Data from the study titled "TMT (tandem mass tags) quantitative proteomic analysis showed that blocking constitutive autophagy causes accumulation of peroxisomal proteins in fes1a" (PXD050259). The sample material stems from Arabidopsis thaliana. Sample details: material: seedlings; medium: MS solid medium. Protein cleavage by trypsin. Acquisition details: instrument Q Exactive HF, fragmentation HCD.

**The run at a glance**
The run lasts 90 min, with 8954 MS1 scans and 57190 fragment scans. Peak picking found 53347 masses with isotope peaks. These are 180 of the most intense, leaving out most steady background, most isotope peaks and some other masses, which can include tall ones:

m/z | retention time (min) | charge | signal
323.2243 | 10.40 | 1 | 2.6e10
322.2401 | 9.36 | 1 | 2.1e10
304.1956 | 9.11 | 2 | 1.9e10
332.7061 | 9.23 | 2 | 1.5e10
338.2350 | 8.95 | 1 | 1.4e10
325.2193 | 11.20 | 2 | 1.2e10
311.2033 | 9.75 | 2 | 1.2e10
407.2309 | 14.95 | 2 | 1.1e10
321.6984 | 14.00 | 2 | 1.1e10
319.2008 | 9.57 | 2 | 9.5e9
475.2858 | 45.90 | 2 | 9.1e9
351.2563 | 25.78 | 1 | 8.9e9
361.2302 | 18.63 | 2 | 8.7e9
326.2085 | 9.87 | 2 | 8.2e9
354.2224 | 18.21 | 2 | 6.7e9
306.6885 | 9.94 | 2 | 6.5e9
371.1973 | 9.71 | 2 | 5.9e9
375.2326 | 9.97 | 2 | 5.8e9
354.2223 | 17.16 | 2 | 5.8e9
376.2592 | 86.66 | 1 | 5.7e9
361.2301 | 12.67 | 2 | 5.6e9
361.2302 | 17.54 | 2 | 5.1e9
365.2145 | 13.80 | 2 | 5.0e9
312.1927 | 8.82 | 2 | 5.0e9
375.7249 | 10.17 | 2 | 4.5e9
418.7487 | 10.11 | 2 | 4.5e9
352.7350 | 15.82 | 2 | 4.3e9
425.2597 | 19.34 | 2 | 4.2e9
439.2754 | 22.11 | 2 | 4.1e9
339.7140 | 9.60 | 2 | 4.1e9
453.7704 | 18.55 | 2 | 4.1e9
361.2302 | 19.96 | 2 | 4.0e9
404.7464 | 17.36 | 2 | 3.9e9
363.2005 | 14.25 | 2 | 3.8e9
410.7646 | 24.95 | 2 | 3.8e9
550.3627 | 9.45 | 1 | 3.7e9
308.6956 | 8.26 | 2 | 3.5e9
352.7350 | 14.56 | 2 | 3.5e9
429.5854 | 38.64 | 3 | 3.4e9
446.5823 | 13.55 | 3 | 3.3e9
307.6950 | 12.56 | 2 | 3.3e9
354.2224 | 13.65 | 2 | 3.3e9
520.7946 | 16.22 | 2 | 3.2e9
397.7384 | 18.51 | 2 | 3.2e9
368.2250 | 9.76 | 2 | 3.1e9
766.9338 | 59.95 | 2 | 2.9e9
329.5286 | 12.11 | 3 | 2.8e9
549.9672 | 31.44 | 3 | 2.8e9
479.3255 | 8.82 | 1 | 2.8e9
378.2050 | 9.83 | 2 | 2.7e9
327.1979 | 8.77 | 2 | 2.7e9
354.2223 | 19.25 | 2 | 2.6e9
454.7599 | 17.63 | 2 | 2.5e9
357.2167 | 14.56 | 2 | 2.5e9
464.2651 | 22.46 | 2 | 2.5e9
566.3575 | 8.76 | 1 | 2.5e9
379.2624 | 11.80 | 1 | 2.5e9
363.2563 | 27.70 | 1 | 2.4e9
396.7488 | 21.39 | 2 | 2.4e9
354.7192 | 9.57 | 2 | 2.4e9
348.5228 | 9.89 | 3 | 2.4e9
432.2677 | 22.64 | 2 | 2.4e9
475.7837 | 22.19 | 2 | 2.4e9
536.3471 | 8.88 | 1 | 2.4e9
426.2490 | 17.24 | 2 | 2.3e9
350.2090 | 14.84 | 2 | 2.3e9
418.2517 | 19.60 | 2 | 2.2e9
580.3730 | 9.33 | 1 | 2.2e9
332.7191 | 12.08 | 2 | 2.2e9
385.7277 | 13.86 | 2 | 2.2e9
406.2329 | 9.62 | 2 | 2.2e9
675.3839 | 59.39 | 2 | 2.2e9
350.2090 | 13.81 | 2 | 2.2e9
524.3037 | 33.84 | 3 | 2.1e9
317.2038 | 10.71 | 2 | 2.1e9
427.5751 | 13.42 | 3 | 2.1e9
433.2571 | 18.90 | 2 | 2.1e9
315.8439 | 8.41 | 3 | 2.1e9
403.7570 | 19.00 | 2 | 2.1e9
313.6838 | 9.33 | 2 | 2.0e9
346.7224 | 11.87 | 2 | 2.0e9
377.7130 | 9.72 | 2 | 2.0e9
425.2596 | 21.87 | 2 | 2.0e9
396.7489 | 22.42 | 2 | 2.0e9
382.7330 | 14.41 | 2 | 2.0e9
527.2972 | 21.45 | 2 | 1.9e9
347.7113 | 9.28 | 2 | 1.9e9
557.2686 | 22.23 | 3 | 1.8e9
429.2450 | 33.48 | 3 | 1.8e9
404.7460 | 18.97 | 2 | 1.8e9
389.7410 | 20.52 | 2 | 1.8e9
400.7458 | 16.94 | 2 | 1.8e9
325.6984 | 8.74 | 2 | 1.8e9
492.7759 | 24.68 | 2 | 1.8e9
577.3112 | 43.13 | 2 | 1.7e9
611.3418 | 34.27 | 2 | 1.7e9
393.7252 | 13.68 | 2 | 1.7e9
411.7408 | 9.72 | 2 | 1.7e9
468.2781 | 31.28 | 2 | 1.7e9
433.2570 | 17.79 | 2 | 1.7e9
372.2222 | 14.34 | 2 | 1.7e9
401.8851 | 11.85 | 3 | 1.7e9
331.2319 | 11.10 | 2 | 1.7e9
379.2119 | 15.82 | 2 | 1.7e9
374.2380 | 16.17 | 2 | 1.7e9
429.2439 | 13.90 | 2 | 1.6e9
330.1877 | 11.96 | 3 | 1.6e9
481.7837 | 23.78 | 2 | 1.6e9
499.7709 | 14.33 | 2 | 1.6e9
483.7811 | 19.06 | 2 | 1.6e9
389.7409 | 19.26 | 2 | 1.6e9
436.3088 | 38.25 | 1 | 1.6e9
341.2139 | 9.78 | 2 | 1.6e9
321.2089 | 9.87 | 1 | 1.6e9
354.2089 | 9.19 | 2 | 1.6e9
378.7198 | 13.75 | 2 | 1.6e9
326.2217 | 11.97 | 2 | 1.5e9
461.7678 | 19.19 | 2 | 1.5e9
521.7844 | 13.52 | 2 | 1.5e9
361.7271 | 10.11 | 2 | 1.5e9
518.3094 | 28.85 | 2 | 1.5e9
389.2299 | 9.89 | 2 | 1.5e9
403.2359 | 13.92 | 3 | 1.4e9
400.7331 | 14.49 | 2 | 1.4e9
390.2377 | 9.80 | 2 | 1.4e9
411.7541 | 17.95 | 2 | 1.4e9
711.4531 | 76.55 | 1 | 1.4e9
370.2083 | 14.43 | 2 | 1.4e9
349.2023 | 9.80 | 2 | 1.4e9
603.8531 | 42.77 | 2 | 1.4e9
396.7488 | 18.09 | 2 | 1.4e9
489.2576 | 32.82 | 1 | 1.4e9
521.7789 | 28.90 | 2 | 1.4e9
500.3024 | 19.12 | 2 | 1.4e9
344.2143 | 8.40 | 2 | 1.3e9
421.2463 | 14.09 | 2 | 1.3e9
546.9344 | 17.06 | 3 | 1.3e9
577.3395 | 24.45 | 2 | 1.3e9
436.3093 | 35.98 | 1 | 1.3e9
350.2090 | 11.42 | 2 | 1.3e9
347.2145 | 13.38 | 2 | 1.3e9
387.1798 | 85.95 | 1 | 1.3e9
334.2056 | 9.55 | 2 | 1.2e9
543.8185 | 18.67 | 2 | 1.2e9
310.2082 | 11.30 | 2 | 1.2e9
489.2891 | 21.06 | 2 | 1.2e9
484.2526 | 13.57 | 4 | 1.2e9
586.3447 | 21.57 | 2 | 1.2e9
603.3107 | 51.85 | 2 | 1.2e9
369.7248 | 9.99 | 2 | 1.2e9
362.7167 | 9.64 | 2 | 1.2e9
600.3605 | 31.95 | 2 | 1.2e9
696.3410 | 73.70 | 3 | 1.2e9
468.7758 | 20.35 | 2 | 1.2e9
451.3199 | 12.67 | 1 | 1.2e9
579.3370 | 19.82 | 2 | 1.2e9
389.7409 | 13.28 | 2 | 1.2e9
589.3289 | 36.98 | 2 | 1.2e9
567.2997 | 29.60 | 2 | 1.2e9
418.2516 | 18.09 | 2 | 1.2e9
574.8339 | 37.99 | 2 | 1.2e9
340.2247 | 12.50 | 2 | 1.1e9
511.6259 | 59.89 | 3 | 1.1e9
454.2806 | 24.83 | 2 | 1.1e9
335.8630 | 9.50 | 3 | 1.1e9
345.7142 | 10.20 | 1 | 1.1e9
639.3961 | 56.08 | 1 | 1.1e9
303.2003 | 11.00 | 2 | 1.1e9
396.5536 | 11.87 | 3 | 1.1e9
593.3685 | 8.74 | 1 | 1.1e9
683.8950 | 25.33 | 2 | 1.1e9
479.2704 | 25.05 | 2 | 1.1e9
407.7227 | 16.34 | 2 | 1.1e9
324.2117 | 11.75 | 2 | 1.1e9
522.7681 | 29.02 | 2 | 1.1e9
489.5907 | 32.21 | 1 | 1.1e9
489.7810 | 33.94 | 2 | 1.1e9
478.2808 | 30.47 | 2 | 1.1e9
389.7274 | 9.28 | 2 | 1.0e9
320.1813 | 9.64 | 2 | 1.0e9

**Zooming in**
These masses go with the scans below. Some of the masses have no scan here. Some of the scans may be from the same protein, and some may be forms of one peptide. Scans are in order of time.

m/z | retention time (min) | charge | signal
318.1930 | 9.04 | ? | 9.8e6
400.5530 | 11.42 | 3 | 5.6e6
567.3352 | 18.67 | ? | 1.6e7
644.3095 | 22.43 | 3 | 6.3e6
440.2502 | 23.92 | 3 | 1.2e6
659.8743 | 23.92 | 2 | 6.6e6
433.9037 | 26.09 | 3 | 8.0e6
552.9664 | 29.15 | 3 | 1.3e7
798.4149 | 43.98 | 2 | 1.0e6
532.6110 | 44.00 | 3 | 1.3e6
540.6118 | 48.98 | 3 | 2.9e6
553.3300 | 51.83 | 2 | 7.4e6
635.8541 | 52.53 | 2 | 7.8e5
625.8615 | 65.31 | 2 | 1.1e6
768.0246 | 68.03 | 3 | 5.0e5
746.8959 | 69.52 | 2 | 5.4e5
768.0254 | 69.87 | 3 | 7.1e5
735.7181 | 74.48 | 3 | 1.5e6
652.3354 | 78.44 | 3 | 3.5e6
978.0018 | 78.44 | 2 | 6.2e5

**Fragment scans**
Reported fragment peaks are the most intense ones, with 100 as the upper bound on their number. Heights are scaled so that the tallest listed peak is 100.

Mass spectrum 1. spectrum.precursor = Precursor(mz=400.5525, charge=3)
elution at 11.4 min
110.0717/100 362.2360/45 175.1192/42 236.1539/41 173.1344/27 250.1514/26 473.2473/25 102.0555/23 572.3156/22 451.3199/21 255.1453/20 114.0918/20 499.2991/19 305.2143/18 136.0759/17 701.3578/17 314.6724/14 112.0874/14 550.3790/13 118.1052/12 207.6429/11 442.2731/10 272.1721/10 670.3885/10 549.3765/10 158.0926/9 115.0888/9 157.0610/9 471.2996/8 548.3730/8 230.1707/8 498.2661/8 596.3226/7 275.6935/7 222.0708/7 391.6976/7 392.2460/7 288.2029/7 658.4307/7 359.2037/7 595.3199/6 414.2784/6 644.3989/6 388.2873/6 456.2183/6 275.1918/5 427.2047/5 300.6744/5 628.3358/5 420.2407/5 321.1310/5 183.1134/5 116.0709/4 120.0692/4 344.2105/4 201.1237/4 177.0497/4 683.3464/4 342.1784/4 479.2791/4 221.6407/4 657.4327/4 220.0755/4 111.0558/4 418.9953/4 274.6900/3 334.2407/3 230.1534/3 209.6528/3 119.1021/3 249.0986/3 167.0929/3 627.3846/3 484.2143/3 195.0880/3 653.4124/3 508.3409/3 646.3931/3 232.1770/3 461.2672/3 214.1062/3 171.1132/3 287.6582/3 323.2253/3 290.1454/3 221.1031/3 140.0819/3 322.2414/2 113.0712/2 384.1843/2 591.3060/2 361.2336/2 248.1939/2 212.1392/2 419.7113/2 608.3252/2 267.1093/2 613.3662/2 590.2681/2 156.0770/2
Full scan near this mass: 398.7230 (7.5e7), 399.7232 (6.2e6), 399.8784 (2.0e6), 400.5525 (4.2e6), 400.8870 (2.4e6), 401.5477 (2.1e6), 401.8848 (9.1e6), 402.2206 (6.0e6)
Assigned peaks:
y(1) +R 175.12
y(2) +P 272.17
y(3) +S 359.20
y(4) +N 473.25
y(5) +V 572.32
y(6) +E 701.36
y(7)++ +H 419.71
b(1) +[+304.2071]-G 362.24
b(2) +H 499.30
b(2)++ 250.15
b(3) +E 628.34
b(3)++ 314.67
y(1)-NH3 158.09
y(2)-NH3 255.15
y(3)-NH3 342.18
y(4)-NH3 456.22
y(6)-H2O 683.35
a(1) 334.24
a(2) 471.30
internal HE-H2O 249.10
internal HE 267.11
immonium E 102.06
immonium H 110.07
immonium R-NH3 112.09
cleaved tag 305.21
Peptide: [+304.2071]-GHEVNSPR
ID confidence: secure
Alternatives: none close

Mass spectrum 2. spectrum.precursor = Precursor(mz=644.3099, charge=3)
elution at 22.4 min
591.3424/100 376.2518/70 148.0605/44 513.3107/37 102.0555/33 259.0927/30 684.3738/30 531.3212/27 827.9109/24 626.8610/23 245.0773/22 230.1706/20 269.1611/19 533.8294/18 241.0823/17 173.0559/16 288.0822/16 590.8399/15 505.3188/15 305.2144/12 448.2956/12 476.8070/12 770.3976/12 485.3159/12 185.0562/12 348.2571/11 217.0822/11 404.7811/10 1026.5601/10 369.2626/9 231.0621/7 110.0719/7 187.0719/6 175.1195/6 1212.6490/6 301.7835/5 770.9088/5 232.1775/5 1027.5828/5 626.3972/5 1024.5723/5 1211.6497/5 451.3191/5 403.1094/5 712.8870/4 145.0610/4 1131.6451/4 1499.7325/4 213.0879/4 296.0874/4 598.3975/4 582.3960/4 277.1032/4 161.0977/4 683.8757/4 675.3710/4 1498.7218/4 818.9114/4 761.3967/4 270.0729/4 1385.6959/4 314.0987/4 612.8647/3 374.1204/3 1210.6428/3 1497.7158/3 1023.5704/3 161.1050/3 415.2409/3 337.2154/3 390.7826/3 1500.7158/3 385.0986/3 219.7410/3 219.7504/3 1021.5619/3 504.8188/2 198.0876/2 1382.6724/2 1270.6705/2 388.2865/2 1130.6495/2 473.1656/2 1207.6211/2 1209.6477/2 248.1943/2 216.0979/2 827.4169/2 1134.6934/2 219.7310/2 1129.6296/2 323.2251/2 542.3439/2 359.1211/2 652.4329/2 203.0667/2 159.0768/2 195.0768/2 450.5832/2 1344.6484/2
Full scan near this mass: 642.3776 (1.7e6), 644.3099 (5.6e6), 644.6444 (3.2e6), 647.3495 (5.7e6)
Assigned peaks:
y(1) +E 148.06
y(2) +E 277.10
b(1)++ +[+304.2071]-K[+304.2071] 369.26
b(2)++ +A 404.78
b(3)++ +S 448.30
b(4)++ +G 476.81
b(5)++ +G 505.32
b(6)++ +G 533.83
b(7)++ +D 591.34
b(8)++ +A 626.86
b(9)++ +D 684.37
b(10)++ +G 712.89
b(11)++ +D 770.40
b(12)++ +D 827.91
y(2)-H2O 259.09
y(3)-H2O 374.12
b(9)-H2O++ 675.37
b(11)-H2O++ 761.40
b(12)-H2O++ 818.91
internal ASG-H2O 198.09
internal ASG 216.10
internal DGD 288.08
internal GDAD 359.12
internal DGDD 403.11
immonium E 102.06
cleaved tag 305.21
Peptide: [+304.2071]-K[+304.2071]ASGGGDADGDDEE
ID confidence: secure
Alternatives: none close

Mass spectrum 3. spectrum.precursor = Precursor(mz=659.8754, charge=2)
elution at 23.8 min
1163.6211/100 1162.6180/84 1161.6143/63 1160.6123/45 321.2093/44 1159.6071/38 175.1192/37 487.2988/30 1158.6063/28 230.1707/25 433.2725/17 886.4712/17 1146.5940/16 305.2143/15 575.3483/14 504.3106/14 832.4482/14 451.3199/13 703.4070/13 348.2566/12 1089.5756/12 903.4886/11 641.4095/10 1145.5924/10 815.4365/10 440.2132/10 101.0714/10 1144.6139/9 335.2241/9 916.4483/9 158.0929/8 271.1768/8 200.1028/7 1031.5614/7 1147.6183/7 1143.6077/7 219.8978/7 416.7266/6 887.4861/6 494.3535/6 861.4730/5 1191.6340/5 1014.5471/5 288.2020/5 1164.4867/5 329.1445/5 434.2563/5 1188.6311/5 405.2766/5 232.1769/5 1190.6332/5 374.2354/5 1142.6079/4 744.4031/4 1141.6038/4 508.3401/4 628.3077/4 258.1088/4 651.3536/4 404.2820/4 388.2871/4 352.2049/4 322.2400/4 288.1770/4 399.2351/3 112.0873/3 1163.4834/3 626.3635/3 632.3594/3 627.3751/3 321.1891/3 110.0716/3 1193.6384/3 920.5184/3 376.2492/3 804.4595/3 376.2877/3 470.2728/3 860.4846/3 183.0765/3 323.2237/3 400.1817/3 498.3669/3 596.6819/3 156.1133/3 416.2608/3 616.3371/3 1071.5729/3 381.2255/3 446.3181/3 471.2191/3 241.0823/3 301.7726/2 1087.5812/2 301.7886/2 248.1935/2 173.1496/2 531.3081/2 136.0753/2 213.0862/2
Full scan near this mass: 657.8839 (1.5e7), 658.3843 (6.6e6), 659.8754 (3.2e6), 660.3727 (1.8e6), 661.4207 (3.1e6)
Assigned peaks:
y(1) +R 175.12
y(2) +I 288.20
y(3) +Q 416.26
y(4) +A 487.30
y(5) +E 616.34
y(6) +Q 744.40
y(7) +A 815.44
y(8) +A 886.47
b(1) +[+304.2071]-Q 433.27
b(2) +A 504.31
b(3) +A 575.35
b(4) +Q 703.41
b(5) +E 832.45
b(6) +A 903.49
y(1)-NH3 158.09
y(2)-NH3 271.18
y(3)-NH3 399.24
y(4)-NH3 470.27
a(1) 405.28
parent-NH3++ 651.35
internal AQE 329.14
internal AAQE 400.18
immonium Q 101.07
immonium R-NH3 112.09
cleaved tag 305.21
Peptide: [+304.2071]-QAAQEAQIR
ID confidence: secure
Alternatives: none close

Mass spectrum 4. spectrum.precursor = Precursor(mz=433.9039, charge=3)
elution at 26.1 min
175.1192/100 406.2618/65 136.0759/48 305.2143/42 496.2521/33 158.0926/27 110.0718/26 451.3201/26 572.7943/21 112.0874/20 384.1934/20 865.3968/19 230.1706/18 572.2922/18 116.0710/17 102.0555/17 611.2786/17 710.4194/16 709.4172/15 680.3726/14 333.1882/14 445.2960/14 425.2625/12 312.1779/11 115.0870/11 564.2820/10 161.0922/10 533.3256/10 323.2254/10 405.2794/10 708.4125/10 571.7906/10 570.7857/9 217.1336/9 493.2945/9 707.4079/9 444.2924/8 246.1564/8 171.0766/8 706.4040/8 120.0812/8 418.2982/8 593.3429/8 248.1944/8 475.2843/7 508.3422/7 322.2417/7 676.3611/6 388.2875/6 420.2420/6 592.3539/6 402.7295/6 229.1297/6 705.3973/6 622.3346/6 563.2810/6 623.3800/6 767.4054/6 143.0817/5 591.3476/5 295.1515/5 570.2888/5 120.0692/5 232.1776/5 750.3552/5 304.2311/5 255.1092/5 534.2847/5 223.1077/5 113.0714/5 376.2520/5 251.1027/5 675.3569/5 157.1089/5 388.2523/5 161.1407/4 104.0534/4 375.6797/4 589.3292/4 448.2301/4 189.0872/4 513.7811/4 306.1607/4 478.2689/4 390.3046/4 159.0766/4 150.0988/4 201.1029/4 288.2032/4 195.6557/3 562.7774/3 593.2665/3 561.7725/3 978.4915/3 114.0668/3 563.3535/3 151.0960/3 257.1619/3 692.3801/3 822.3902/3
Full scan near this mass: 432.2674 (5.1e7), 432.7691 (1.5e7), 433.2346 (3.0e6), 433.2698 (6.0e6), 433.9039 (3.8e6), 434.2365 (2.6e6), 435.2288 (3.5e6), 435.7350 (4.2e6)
Assigned peaks:
y(1) +R 175.12
y(2) +A 246.16
y(3) +S 333.19
y(4) +Y 496.25
y(5) +D 611.28
y(6)++ +R 384.19
b(1) +[+304.2071]-I 418.30
b(2) +D 533.33
b(4)++ +RD 402.73
y(1)-H2O 157.11
y(1)-NH3 158.09
y(2)-NH3 229.13
y(5)-H2O 593.27
y(6)-NH3 750.36
y(6)-NH3++ 375.68
a(1) 390.30
immonium R-NH3 112.09
immonium Y 136.08
cleaved tag 305.21
Peptide: [+304.2071]-IDRDYSAR
ID confidence: secure
Alternatives: none close

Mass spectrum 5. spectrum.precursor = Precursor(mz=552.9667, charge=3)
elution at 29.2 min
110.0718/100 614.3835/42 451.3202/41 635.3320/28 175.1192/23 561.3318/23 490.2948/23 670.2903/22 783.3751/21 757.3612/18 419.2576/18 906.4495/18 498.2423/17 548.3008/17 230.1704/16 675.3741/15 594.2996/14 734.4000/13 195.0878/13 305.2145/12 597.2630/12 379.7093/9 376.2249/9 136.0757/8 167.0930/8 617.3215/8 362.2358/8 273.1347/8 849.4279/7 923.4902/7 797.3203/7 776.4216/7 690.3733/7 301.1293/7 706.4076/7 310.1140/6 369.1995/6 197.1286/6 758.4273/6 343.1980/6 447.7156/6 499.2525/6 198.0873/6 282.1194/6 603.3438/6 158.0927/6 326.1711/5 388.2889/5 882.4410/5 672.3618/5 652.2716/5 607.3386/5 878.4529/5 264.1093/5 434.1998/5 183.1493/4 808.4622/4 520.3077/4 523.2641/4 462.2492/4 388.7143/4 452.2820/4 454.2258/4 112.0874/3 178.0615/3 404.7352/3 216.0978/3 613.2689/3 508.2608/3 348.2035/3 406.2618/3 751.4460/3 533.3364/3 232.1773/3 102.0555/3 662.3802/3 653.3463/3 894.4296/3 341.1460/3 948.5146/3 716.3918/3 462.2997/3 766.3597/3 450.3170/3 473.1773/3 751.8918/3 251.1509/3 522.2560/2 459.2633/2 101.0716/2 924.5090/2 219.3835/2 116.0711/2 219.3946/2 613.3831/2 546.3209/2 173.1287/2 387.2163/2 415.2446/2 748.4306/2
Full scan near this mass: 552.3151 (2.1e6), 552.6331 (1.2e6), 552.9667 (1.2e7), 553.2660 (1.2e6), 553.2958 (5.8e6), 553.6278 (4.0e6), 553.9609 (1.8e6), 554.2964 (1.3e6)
Assigned peaks:
y(1) +K[+304.2071] 451.32
y(2) +Y 614.38
y(3) +H 751.45
y(3)++ 376.22
y(4) +G 808.46
y(4)++ 404.74
y(5) +N[+0.9840] 923.49
y(5)++ 462.25
b(1) +[+304.2071]-N 419.26
b(2) +E 548.30
b(3) +S 635.33
b(4) +V 734.40
b(5) +N[+0.9840] 849.43
b(6) +G 906.45
b(7)++ +H 522.26
b(3)-H2O 617.32
b(4)-H2O 716.39
a(2) 520.31
a(3) 607.34
a(4) 706.41
a(6) 878.45
internal GH-CO 167.09
internal GH 195.09
internal HY-CO 273.13
internal HY 301.13
internal N[+0.9840]GH 310.11
internal N[+0.9840]GHY 473.18
immonium E 102.06
immonium H 110.07
immonium Y 136.08
cleaved tag 305.21
Peptide: [+304.2071]-NESVN[+0.9840]GHYK[+304.2071]
ID confidence: secure
Alternatives: none close

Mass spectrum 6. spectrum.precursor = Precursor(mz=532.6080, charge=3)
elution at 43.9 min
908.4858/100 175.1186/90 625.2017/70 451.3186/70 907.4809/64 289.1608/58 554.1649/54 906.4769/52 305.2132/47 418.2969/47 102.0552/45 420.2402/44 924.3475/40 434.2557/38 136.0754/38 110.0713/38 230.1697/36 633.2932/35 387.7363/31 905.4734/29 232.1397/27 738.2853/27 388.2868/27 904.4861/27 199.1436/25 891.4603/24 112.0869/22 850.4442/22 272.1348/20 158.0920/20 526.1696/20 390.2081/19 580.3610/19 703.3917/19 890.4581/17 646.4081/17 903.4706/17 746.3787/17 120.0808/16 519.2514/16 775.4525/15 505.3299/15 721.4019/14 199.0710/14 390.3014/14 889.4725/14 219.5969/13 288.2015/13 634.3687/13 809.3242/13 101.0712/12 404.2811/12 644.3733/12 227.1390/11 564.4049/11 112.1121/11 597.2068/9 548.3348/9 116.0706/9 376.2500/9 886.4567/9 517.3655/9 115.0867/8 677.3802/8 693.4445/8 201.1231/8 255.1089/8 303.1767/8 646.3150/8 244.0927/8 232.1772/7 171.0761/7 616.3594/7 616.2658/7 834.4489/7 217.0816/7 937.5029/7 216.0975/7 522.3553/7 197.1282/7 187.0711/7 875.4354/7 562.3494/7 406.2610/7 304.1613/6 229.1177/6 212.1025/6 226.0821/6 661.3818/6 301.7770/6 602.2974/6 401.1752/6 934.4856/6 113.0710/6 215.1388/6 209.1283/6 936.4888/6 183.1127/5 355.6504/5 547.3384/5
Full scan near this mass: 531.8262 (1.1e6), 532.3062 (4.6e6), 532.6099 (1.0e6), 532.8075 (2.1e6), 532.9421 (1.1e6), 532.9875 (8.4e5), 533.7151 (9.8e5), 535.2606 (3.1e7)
Assigned peaks:
y(1) +R 175.12
y(2) +Q 303.18
y(3) +S 390.21
y(4) +E 519.25
y(5) +N 633.29
y(6) +L 746.38
b(1) +[+304.2071]-L 418.30
b(3) +DT 634.37
b(4) +S 721.40
b(5) +E 850.44
y(1)-NH3 158.09
y(5)-NH3 616.27
b(3)-H2O 616.36
b(4)-H2O 703.39
a(1) 390.30
a(2) 505.33
immonium Q 101.07
immonium E 102.06
immonium R-NH3 112.09
cleaved tag 305.21
Peptide: [+304.2071]-LDTSELNESQR
ID confidence: probable
Alternatives: none close

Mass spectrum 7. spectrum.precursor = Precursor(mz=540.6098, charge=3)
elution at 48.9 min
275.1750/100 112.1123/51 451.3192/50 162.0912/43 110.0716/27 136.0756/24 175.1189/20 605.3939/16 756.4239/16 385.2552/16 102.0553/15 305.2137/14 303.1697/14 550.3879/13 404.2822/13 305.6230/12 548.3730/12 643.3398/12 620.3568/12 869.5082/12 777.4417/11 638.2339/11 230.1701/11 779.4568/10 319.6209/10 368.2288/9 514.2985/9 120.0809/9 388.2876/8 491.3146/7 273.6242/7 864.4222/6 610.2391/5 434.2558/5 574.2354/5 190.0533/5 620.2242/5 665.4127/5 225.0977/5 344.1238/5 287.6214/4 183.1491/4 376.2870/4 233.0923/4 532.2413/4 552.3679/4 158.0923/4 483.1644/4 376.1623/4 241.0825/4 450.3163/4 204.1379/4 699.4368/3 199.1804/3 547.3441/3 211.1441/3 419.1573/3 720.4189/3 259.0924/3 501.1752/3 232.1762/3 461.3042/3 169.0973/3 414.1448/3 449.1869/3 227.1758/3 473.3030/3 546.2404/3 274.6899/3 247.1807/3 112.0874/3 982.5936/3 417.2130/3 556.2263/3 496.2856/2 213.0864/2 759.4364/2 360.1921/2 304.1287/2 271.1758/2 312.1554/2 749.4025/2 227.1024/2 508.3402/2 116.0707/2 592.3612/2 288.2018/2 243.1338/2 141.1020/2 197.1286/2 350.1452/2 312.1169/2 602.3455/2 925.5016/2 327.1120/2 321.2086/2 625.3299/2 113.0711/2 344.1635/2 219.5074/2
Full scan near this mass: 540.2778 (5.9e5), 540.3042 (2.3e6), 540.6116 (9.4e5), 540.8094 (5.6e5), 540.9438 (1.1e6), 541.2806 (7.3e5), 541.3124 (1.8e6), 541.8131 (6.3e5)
Assigned peaks:
y(1) +R 175.12
y(2) +I 288.20
y(3) +P 385.26
y(4) +E 514.30
y(5) +E 643.34
y(6) +L 756.42
y(7) +L 869.51
y(8) +L 982.59
b(1) +[+42.0106]-M[+15.9949] 190.05
b(2) +H 327.11
b(3) +S 414.14
b(4) +S 501.18
b(5) +H 638.23
b(5)++ 319.62
b(6)++ +L 376.16
y(1)-NH3 158.09
y(2)-NH3 271.18
y(3)-NH3 368.23
y(4)-H2O 496.29
y(5)-H2O 625.33
b(3)-CH4SO 350.15
b(4)-H2O 483.16
b(5)-CH4SO 574.24
b(5)-H2O 620.22
a(5) 610.24
internal HSSH 449.19
immonium E 102.06
immonium H 110.07
immonium R-NH3 112.09
Peptide: [+42.0106]-M[+15.9949]HSSHLLLEEPIR
ID confidence: secure
Alternatives: none close

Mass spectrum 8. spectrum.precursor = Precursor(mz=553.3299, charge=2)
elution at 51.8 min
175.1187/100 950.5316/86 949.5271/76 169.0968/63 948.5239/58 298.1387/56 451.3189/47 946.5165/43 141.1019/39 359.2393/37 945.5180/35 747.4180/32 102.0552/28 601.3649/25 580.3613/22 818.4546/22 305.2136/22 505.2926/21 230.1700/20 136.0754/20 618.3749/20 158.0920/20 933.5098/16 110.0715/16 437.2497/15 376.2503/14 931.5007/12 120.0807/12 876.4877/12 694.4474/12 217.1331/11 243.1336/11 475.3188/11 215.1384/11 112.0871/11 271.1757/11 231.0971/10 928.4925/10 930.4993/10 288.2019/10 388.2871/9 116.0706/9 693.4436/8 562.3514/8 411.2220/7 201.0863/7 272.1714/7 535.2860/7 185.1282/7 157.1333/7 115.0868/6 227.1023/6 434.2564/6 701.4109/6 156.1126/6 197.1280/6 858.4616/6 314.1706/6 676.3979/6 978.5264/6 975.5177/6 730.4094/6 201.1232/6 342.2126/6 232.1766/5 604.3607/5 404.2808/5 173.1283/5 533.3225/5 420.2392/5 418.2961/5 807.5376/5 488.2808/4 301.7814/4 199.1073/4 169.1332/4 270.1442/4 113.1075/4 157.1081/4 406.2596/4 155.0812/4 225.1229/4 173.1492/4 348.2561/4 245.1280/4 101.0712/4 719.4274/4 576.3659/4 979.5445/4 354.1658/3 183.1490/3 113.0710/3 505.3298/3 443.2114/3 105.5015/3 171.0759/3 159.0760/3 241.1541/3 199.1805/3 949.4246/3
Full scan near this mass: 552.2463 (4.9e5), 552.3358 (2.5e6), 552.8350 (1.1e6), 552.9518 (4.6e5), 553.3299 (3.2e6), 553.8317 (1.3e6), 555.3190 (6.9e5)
Assigned peaks:
y(1) +R 175.12
y(2) +L 288.20
y(3) +A 359.24
y(4) +E 488.28
y(5) +L 601.36
y(6) +E 730.41
b(1) +[+304.2071]-A 376.25
b(2) +E 505.29
b(3) +L 618.37
b(4) +E 747.42
b(5) +A 818.45
y(1)-H2O 157.11
y(1)-NH3 158.09
y(2)-NH3 271.18
y(3)-NH3 342.21
a(1) 348.26
a(4) 719.43
internal LEA 314.17
internal ELEA 443.21
immonium E 102.06
immonium R-NH3 112.09
cleaved tag 305.21
Peptide: [+304.2071]-AELEALR
ID confidence: favoured
Alternatives: [+304.2071]-AEIEAIR (outside chance)

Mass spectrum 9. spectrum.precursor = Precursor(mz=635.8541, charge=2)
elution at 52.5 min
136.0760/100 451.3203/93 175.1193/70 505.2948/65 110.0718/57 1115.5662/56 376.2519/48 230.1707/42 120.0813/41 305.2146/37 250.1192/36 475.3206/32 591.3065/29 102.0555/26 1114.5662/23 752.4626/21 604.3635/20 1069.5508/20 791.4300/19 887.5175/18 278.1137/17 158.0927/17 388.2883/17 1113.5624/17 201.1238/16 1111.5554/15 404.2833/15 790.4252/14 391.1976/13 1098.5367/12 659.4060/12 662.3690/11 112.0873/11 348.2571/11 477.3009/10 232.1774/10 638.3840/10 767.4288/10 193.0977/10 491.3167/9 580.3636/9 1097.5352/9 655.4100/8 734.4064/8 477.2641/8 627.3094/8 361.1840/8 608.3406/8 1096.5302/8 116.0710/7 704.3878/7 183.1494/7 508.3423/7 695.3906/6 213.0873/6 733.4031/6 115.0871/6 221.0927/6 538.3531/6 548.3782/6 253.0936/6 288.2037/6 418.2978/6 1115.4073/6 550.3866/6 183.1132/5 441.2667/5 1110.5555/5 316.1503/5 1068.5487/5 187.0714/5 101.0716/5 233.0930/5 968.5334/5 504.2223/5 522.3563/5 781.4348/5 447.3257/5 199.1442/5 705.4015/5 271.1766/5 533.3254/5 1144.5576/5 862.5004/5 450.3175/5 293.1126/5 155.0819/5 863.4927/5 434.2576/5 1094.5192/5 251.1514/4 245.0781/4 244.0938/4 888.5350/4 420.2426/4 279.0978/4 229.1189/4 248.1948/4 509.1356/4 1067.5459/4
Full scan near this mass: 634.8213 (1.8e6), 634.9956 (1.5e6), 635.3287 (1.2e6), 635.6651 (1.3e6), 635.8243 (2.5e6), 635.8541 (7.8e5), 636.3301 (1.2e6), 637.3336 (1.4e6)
Assigned peaks: -
Peptide: none found

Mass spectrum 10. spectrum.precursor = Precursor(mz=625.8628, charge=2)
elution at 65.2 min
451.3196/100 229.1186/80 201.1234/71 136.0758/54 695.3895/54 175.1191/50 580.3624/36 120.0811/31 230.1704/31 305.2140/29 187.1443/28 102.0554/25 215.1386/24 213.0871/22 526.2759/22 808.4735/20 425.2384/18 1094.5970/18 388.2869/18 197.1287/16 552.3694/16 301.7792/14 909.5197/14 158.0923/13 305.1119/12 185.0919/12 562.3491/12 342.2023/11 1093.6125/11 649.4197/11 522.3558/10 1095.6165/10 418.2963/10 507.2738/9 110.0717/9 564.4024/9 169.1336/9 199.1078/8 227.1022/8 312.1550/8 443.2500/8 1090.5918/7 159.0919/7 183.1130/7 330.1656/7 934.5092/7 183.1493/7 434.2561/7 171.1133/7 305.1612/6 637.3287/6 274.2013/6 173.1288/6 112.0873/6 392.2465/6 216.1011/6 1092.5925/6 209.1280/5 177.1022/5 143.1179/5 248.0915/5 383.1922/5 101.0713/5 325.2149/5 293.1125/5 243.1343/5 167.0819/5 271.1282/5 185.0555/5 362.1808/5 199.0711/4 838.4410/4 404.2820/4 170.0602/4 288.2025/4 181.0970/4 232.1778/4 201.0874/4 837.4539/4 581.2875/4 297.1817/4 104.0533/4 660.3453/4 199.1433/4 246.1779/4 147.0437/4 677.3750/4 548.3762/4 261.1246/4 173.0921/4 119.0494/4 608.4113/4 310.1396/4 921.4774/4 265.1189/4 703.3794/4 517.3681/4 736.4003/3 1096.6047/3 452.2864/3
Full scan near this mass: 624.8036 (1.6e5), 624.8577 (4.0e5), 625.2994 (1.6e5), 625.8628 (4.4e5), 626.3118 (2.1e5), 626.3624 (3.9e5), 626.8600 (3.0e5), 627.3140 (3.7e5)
Assigned peaks:
y(1) +K[+304.2071] 451.32
y(2) +E 580.36
y(3) +D 695.39
y(4) +L 808.47
y(5) +T 909.52
b(2) +DL 229.12
b(3) +L 342.20
b(4) +T 443.25
y(2)-H2O 562.35
y(3)-H2O 677.38
b(4)-H2O 425.24
a(2) 201.12
internal TLD-H2O 312.16
internal TLD 330.17
immonium E 102.06
cleaved tag 305.21
Peptide: DLLTLDEK[+304.2071]
ID confidence: secure
Alternatives: none close

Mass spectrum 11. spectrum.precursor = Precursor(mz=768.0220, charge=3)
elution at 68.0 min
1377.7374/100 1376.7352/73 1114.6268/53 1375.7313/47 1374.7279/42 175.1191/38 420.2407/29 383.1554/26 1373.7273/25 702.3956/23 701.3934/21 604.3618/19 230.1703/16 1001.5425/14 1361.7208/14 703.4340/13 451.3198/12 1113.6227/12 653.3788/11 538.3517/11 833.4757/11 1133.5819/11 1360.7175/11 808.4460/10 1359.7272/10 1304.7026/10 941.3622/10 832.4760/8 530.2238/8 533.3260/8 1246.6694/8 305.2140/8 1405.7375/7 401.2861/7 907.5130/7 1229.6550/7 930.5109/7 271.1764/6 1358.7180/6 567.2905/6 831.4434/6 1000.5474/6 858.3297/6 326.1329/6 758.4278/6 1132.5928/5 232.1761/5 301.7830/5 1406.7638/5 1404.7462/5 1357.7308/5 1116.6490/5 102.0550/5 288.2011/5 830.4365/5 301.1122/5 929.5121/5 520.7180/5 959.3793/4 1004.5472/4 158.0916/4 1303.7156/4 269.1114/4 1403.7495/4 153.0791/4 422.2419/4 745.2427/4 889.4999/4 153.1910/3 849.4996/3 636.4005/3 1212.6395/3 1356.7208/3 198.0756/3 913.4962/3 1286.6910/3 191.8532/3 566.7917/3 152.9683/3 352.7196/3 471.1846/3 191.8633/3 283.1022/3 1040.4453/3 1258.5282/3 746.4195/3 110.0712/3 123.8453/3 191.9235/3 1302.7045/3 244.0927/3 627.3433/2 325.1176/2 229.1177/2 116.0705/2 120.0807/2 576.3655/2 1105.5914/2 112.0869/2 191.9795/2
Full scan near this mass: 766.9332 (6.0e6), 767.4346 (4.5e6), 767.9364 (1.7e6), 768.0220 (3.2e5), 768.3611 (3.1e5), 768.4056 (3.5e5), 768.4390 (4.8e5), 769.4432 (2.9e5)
Assigned peaks:
y(1) +K[+304.2071] 451.32
y(2) +S 538.35
y(3) +D 653.38
y(5) +M[+15.9949]L 913.50
b(6) 745.24
b(7) +L 858.33
b(8) +T 959.38
b(11) +VEA 1258.53
y(5)-CH4SO 849.50
b(8)-H2O 941.36
b(8)-H2O++ 471.18
b(9)-H2O++ 520.72
immonium E 102.06
immonium H 110.07
cleaved tag 305.21
Peptide: [+42.0106]-M[+15.9949]EHSSDLTVEAMM[+15.9949]LDSK[+304.2071]
ID confidence: probable
Alternatives: none close
Likely also present: [+304.2071]-DLAVEGNEIIR [z=2] - y(1) 175.12, y(2) 288.20, y(3) 401.29, b(2) 533.33, b(3) 604.36, y(6) 701.39, b(4) 703.43, y(7) 830.44, b(5) 832.48, b(6) 889.50, y(9) 1000.55, y(10) 1113.62

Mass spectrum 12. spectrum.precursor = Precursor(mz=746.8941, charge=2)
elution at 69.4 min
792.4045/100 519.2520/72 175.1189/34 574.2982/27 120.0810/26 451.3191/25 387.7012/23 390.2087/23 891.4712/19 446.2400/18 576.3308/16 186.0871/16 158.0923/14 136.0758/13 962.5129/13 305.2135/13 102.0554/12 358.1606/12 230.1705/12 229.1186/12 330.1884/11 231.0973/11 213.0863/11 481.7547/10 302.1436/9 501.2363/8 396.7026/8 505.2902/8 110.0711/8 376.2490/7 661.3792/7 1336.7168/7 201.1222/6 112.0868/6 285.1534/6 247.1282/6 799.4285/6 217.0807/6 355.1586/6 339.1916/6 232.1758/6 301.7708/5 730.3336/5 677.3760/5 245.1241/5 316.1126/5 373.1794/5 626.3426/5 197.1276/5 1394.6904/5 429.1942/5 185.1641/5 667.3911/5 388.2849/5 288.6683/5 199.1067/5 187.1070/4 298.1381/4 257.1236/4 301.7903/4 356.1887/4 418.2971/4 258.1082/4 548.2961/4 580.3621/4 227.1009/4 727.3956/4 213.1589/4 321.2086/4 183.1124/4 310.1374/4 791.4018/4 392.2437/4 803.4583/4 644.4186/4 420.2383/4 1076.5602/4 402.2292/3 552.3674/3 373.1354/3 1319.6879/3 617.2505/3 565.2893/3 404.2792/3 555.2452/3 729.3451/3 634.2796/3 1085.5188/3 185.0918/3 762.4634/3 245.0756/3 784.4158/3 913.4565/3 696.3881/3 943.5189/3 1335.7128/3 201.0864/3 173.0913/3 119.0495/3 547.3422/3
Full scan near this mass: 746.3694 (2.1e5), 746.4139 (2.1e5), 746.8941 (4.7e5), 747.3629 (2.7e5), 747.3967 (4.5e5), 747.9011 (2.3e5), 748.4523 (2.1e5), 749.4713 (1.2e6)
Assigned peaks:
y(2) +LD 247.13
b(1) +[+304.2071]-A 376.25
b(2) +E 505.29
b(3) +A 576.33
b(4) +T 677.38
b(5) +D 792.40
b(6) +V 891.47
b(7) +A 962.51
b(8) +N 1076.56
y(2)-H2O 229.12
internal ANA 257.12
internal VAN 285.15
immonium E 102.06
cleaved tag 305.21
Peptide: [+304.2071]-AEATDVANAVLD
ID confidence: secure
Alternatives: none close

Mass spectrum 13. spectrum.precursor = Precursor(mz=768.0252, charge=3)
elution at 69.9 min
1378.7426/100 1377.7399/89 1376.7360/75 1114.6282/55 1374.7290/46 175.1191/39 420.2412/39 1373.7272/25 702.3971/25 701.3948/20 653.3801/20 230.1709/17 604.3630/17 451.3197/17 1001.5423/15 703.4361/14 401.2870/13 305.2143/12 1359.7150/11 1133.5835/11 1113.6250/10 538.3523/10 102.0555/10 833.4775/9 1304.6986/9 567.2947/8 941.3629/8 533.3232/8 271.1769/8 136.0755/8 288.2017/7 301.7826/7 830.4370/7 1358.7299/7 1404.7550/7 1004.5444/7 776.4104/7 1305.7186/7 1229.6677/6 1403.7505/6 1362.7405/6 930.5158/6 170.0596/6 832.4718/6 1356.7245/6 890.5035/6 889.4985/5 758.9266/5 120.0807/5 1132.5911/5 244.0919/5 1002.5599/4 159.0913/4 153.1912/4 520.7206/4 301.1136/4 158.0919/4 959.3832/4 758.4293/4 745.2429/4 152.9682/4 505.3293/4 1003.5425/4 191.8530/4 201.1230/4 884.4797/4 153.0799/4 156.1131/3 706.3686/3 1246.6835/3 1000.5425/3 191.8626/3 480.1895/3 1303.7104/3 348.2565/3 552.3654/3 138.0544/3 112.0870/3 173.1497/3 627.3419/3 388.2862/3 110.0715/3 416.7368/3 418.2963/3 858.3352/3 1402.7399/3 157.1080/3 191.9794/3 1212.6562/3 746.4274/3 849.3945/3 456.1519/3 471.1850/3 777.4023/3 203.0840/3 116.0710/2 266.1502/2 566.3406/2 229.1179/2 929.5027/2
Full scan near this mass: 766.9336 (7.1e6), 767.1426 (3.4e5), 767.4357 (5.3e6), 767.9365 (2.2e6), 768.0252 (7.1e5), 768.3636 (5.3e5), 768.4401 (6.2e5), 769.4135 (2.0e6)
Same precursor as scan 11, but 2 min later. Shared peaks include scan 11's b(6), b(7), b(8), y(1), y(2) and y(3).
Assigned peaks:
y(1) +K[+304.2071] 451.32
y(2) +S 538.35
y(3) +D 653.38
b(3) +[+42.0106]-M[+15.9949]EH 456.15
b(6) +SSD 745.24
b(7) +L 858.34
b(8) +T 959.38
b(8)++ 480.19
b(8)-H2O 941.36
b(8)-H2O++ 471.19
b(9)-H2O++ 520.72
immonium E 102.06
immonium H 110.07
cleaved tag 305.21
Peptide: [+42.0106]-M[+15.9949]EHSSDLTVEAMM[+15.9949]LDSK[+304.2071]
ID confidence: uncertain
Alternatives: [+42.0106]-M[+15.9949]EHSSDLTVEAM[+15.9949]MLDSK[+304.2071] (outside chance)
Likely also present: [+304.2071]-DLAVEGNEIIR [z=2] - y(1) 175.12, y(2) 288.20, y(3) 401.29, b(2) 533.32, b(3) 604.36, y(6) 701.39, b(4) 703.44, y(7) 830.44, b(5) 832.47, b(6) 889.50, y(8) 929.50, y(9) 1000.54, b(7) 1003.54, y(10) 1113.63

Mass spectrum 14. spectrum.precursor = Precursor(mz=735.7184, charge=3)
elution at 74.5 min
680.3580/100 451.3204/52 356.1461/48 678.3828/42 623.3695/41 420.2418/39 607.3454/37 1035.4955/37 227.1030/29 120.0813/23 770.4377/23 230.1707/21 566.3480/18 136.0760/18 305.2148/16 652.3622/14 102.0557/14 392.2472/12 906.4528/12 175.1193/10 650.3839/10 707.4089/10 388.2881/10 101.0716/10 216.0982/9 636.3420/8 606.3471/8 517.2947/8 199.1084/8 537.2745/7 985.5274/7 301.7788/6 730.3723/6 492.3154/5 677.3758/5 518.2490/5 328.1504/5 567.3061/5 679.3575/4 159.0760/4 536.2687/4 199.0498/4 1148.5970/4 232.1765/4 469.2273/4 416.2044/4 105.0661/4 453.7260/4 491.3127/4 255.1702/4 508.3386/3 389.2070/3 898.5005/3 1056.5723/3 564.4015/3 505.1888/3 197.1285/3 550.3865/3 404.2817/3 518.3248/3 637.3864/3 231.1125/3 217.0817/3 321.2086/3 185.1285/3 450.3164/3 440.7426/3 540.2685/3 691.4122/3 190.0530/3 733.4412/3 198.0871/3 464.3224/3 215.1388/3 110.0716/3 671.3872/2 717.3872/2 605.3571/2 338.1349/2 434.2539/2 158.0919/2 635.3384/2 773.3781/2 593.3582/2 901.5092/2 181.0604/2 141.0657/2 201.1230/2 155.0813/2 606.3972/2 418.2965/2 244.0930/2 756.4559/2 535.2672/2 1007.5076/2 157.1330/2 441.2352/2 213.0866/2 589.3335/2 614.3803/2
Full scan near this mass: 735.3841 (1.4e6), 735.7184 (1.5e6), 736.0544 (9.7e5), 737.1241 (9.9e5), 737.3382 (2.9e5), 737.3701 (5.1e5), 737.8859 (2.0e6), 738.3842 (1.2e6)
Assigned peaks:
y(1) +K[+304.2071] 451.32
y(2) +D 566.35
y(3) +G 623.37
y(4) +F 770.44
y(5) +Q 898.50
y(6) +S 985.53
y(7) +A 1056.57
b(1) +[+304.2071]-D 420.24
b(2) +P 517.29
b(3) +Y 680.36
b(5) +PE 906.45
b(6) +E 1035.50
y(3)-H2O 605.36
y(3)-NH3 606.35
y(5)-H2O++ 440.74
y(5)-NH3++ 441.24
a(1) 392.25
a(3) 652.36
a(6) 1007.51
internal AS-H2O 141.07
internal IA-CO 157.13
internal AS 159.08
internal IA 185.13
internal SQ-H2O 198.09
internal PE-CO 199.11
internal SQ 216.10
internal PE 227.10
internal PEE-H2O 338.13
internal PEE 356.15
internal PEEI 469.23
internal PEEIA 540.27
immonium Q 101.07
immonium E 102.06
immonium F 120.08
immonium Y 136.08
cleaved tag 305.21
y(3)-NH3 iso1 607.35
Peptide: [+304.2071]-DPYPEEIASQFGDK[+304.2071] selected as M+1
ID confidence: secure
Alternatives: none close

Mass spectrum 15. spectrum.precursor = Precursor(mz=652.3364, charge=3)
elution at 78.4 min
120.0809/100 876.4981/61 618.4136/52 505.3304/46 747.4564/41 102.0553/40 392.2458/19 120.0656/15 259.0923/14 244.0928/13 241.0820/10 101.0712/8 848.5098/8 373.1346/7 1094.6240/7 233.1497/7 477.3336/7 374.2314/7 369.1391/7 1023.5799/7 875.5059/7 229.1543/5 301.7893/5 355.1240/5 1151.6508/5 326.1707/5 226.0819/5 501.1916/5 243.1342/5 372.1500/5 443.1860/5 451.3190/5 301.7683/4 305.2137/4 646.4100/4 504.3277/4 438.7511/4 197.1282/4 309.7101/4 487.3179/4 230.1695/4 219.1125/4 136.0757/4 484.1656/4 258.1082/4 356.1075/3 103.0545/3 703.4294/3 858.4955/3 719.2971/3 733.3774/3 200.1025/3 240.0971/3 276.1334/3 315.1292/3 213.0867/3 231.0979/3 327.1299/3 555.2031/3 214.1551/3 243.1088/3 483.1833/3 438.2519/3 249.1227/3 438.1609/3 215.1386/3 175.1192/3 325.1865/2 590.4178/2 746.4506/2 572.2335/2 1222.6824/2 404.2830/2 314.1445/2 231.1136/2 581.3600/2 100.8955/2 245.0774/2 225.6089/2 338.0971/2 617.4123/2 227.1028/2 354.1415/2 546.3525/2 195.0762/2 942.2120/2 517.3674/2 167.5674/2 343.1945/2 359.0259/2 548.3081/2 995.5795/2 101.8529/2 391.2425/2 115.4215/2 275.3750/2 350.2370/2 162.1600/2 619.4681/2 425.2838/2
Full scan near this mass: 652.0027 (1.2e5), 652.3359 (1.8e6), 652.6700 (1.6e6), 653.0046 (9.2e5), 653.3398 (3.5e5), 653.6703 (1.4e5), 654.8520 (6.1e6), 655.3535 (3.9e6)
Assigned peaks:
y(1) +T 120.07
y(2) +L 233.15
b(1) +[+304.2071]-S 392.25
b(2) +I 505.33
b(3) +I 618.41
b(4) +E 747.46
b(5) +E 876.50
b(6) +F 1023.58
y(1)-H2O 102.06
y(2)-H2O 215.14
y(3)-H2O 343.19
b(2)-H2O 487.32
b(5)-H2O 858.50
a(2) 477.33
a(3) 590.42
a(5) 848.51
a(6) 995.58
internal AGA 200.10
internal FA 219.11
internal NE-H2O 226.08
internal EE-CO 231.10
internal EQ-H2O 240.10
internal EE-H2O 241.08
internal GAN 243.11
internal IE 243.13
internal NE 244.09
internal EQ 258.11
internal EE 259.09
internal FAG 276.13
internal AGAN 314.14
internal ANE 315.13
internal NEE-H2O 355.12
internal GANE 372.15
internal NEE 373.13
internal NEEQ 501.19
immonium Q 101.07
immonium F 120.08
cleaved tag 305.21
Peptide: [+304.2071]-SIIEEFAGANEEQLT
ID confidence: secure
Alternatives: none close

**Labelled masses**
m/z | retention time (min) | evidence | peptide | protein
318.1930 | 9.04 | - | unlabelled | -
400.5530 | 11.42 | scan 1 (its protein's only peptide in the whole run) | [+304.2071]-GHEVNSPR | hypothetical protein (A0A7G2F2F8) (rests on one peptide)
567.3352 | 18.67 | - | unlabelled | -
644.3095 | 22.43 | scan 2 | [+304.2071]-K[+304.2071]ASGGGDADGDDEE | RPS9B
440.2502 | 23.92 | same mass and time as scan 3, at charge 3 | [+304.2071]-QAAQEAQIR | GC5
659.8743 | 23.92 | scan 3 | [+304.2071]-QAAQEAQIR | GC5
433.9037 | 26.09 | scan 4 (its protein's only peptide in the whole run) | [+304.2071]-IDRDYSAR | TRS120 (rests on one peptide)
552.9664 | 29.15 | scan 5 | [+304.2071]-NESVN[+0.9840]GHYK[+304.2071] | NMT2
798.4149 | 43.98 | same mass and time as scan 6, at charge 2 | [+304.2071]-LDTSELNESQR | GC5
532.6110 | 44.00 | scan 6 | [+304.2071]-LDTSELNESQR | GC5
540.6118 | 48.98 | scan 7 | [+42.0106]-M[+15.9949]HSSHLLLEEPIR | Pyruvate kinase (Q94KE3)
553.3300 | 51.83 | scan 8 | [+304.2071]-AELEALR (I or L uncertain) | GC5 (or a close relative)
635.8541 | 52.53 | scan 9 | unlabelled | -
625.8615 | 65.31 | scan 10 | DLLTLDEK[+304.2071] | RPS9B
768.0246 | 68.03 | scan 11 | [+42.0106]-M[+15.9949]EHSSDLTVEAMM[+15.9949]LDSK[+304.2071] | NMT2
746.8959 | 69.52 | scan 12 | [+304.2071]-AEATDVANAVLD | Pyruvate kinase (Q94KE3)
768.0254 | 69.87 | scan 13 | [+42.0106]-M[+15.9949]EHSSDLTVEAMM[+15.9949]LDSK[+304.2071] (site uncertain) | NMT2
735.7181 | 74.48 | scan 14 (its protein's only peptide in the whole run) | [+304.2071]-DPYPEEIASQFGDK[+304.2071] selected as M+1 | ATP1 (rests on one peptide)
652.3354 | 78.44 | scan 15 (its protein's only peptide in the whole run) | [+304.2071]-SIIEEFAGANEEQLT | NAS4 (rests on one peptide)
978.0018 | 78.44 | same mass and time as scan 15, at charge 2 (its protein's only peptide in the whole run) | [+304.2071]-SIIEEFAGANEEQLT | NAS4 (rests on one peptide)

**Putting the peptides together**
- Scans 2 and 10: 2 peptides of Small ribosomal subunit protein uS4z (RPS9B, Q9LXG1). These scans cover residues 60-67 and 185-198 of its 198 residues.
- Scans 3, 6 and 8: 3 peptides of Golgin candidate 5 (GC5, Q0WVL7). These scans cover residues 315-325, 459-467 and 907-913 of its 956 residues. 1 of the peptides could also come from a close relative.
- Scans 5, 11 and 13: 2 peptides of Phosphoethanolamine N-methyltransferase 2 (NMT2, Q944H0). These scans cover residues 17-33 and 91-99 of its 491 residues.
- Scans 7 and 12: 2 peptides of Pyruvate kinase (At3g52990, Q94KE3). These scans cover residues 1-13 and 328-339 of its 527 residues.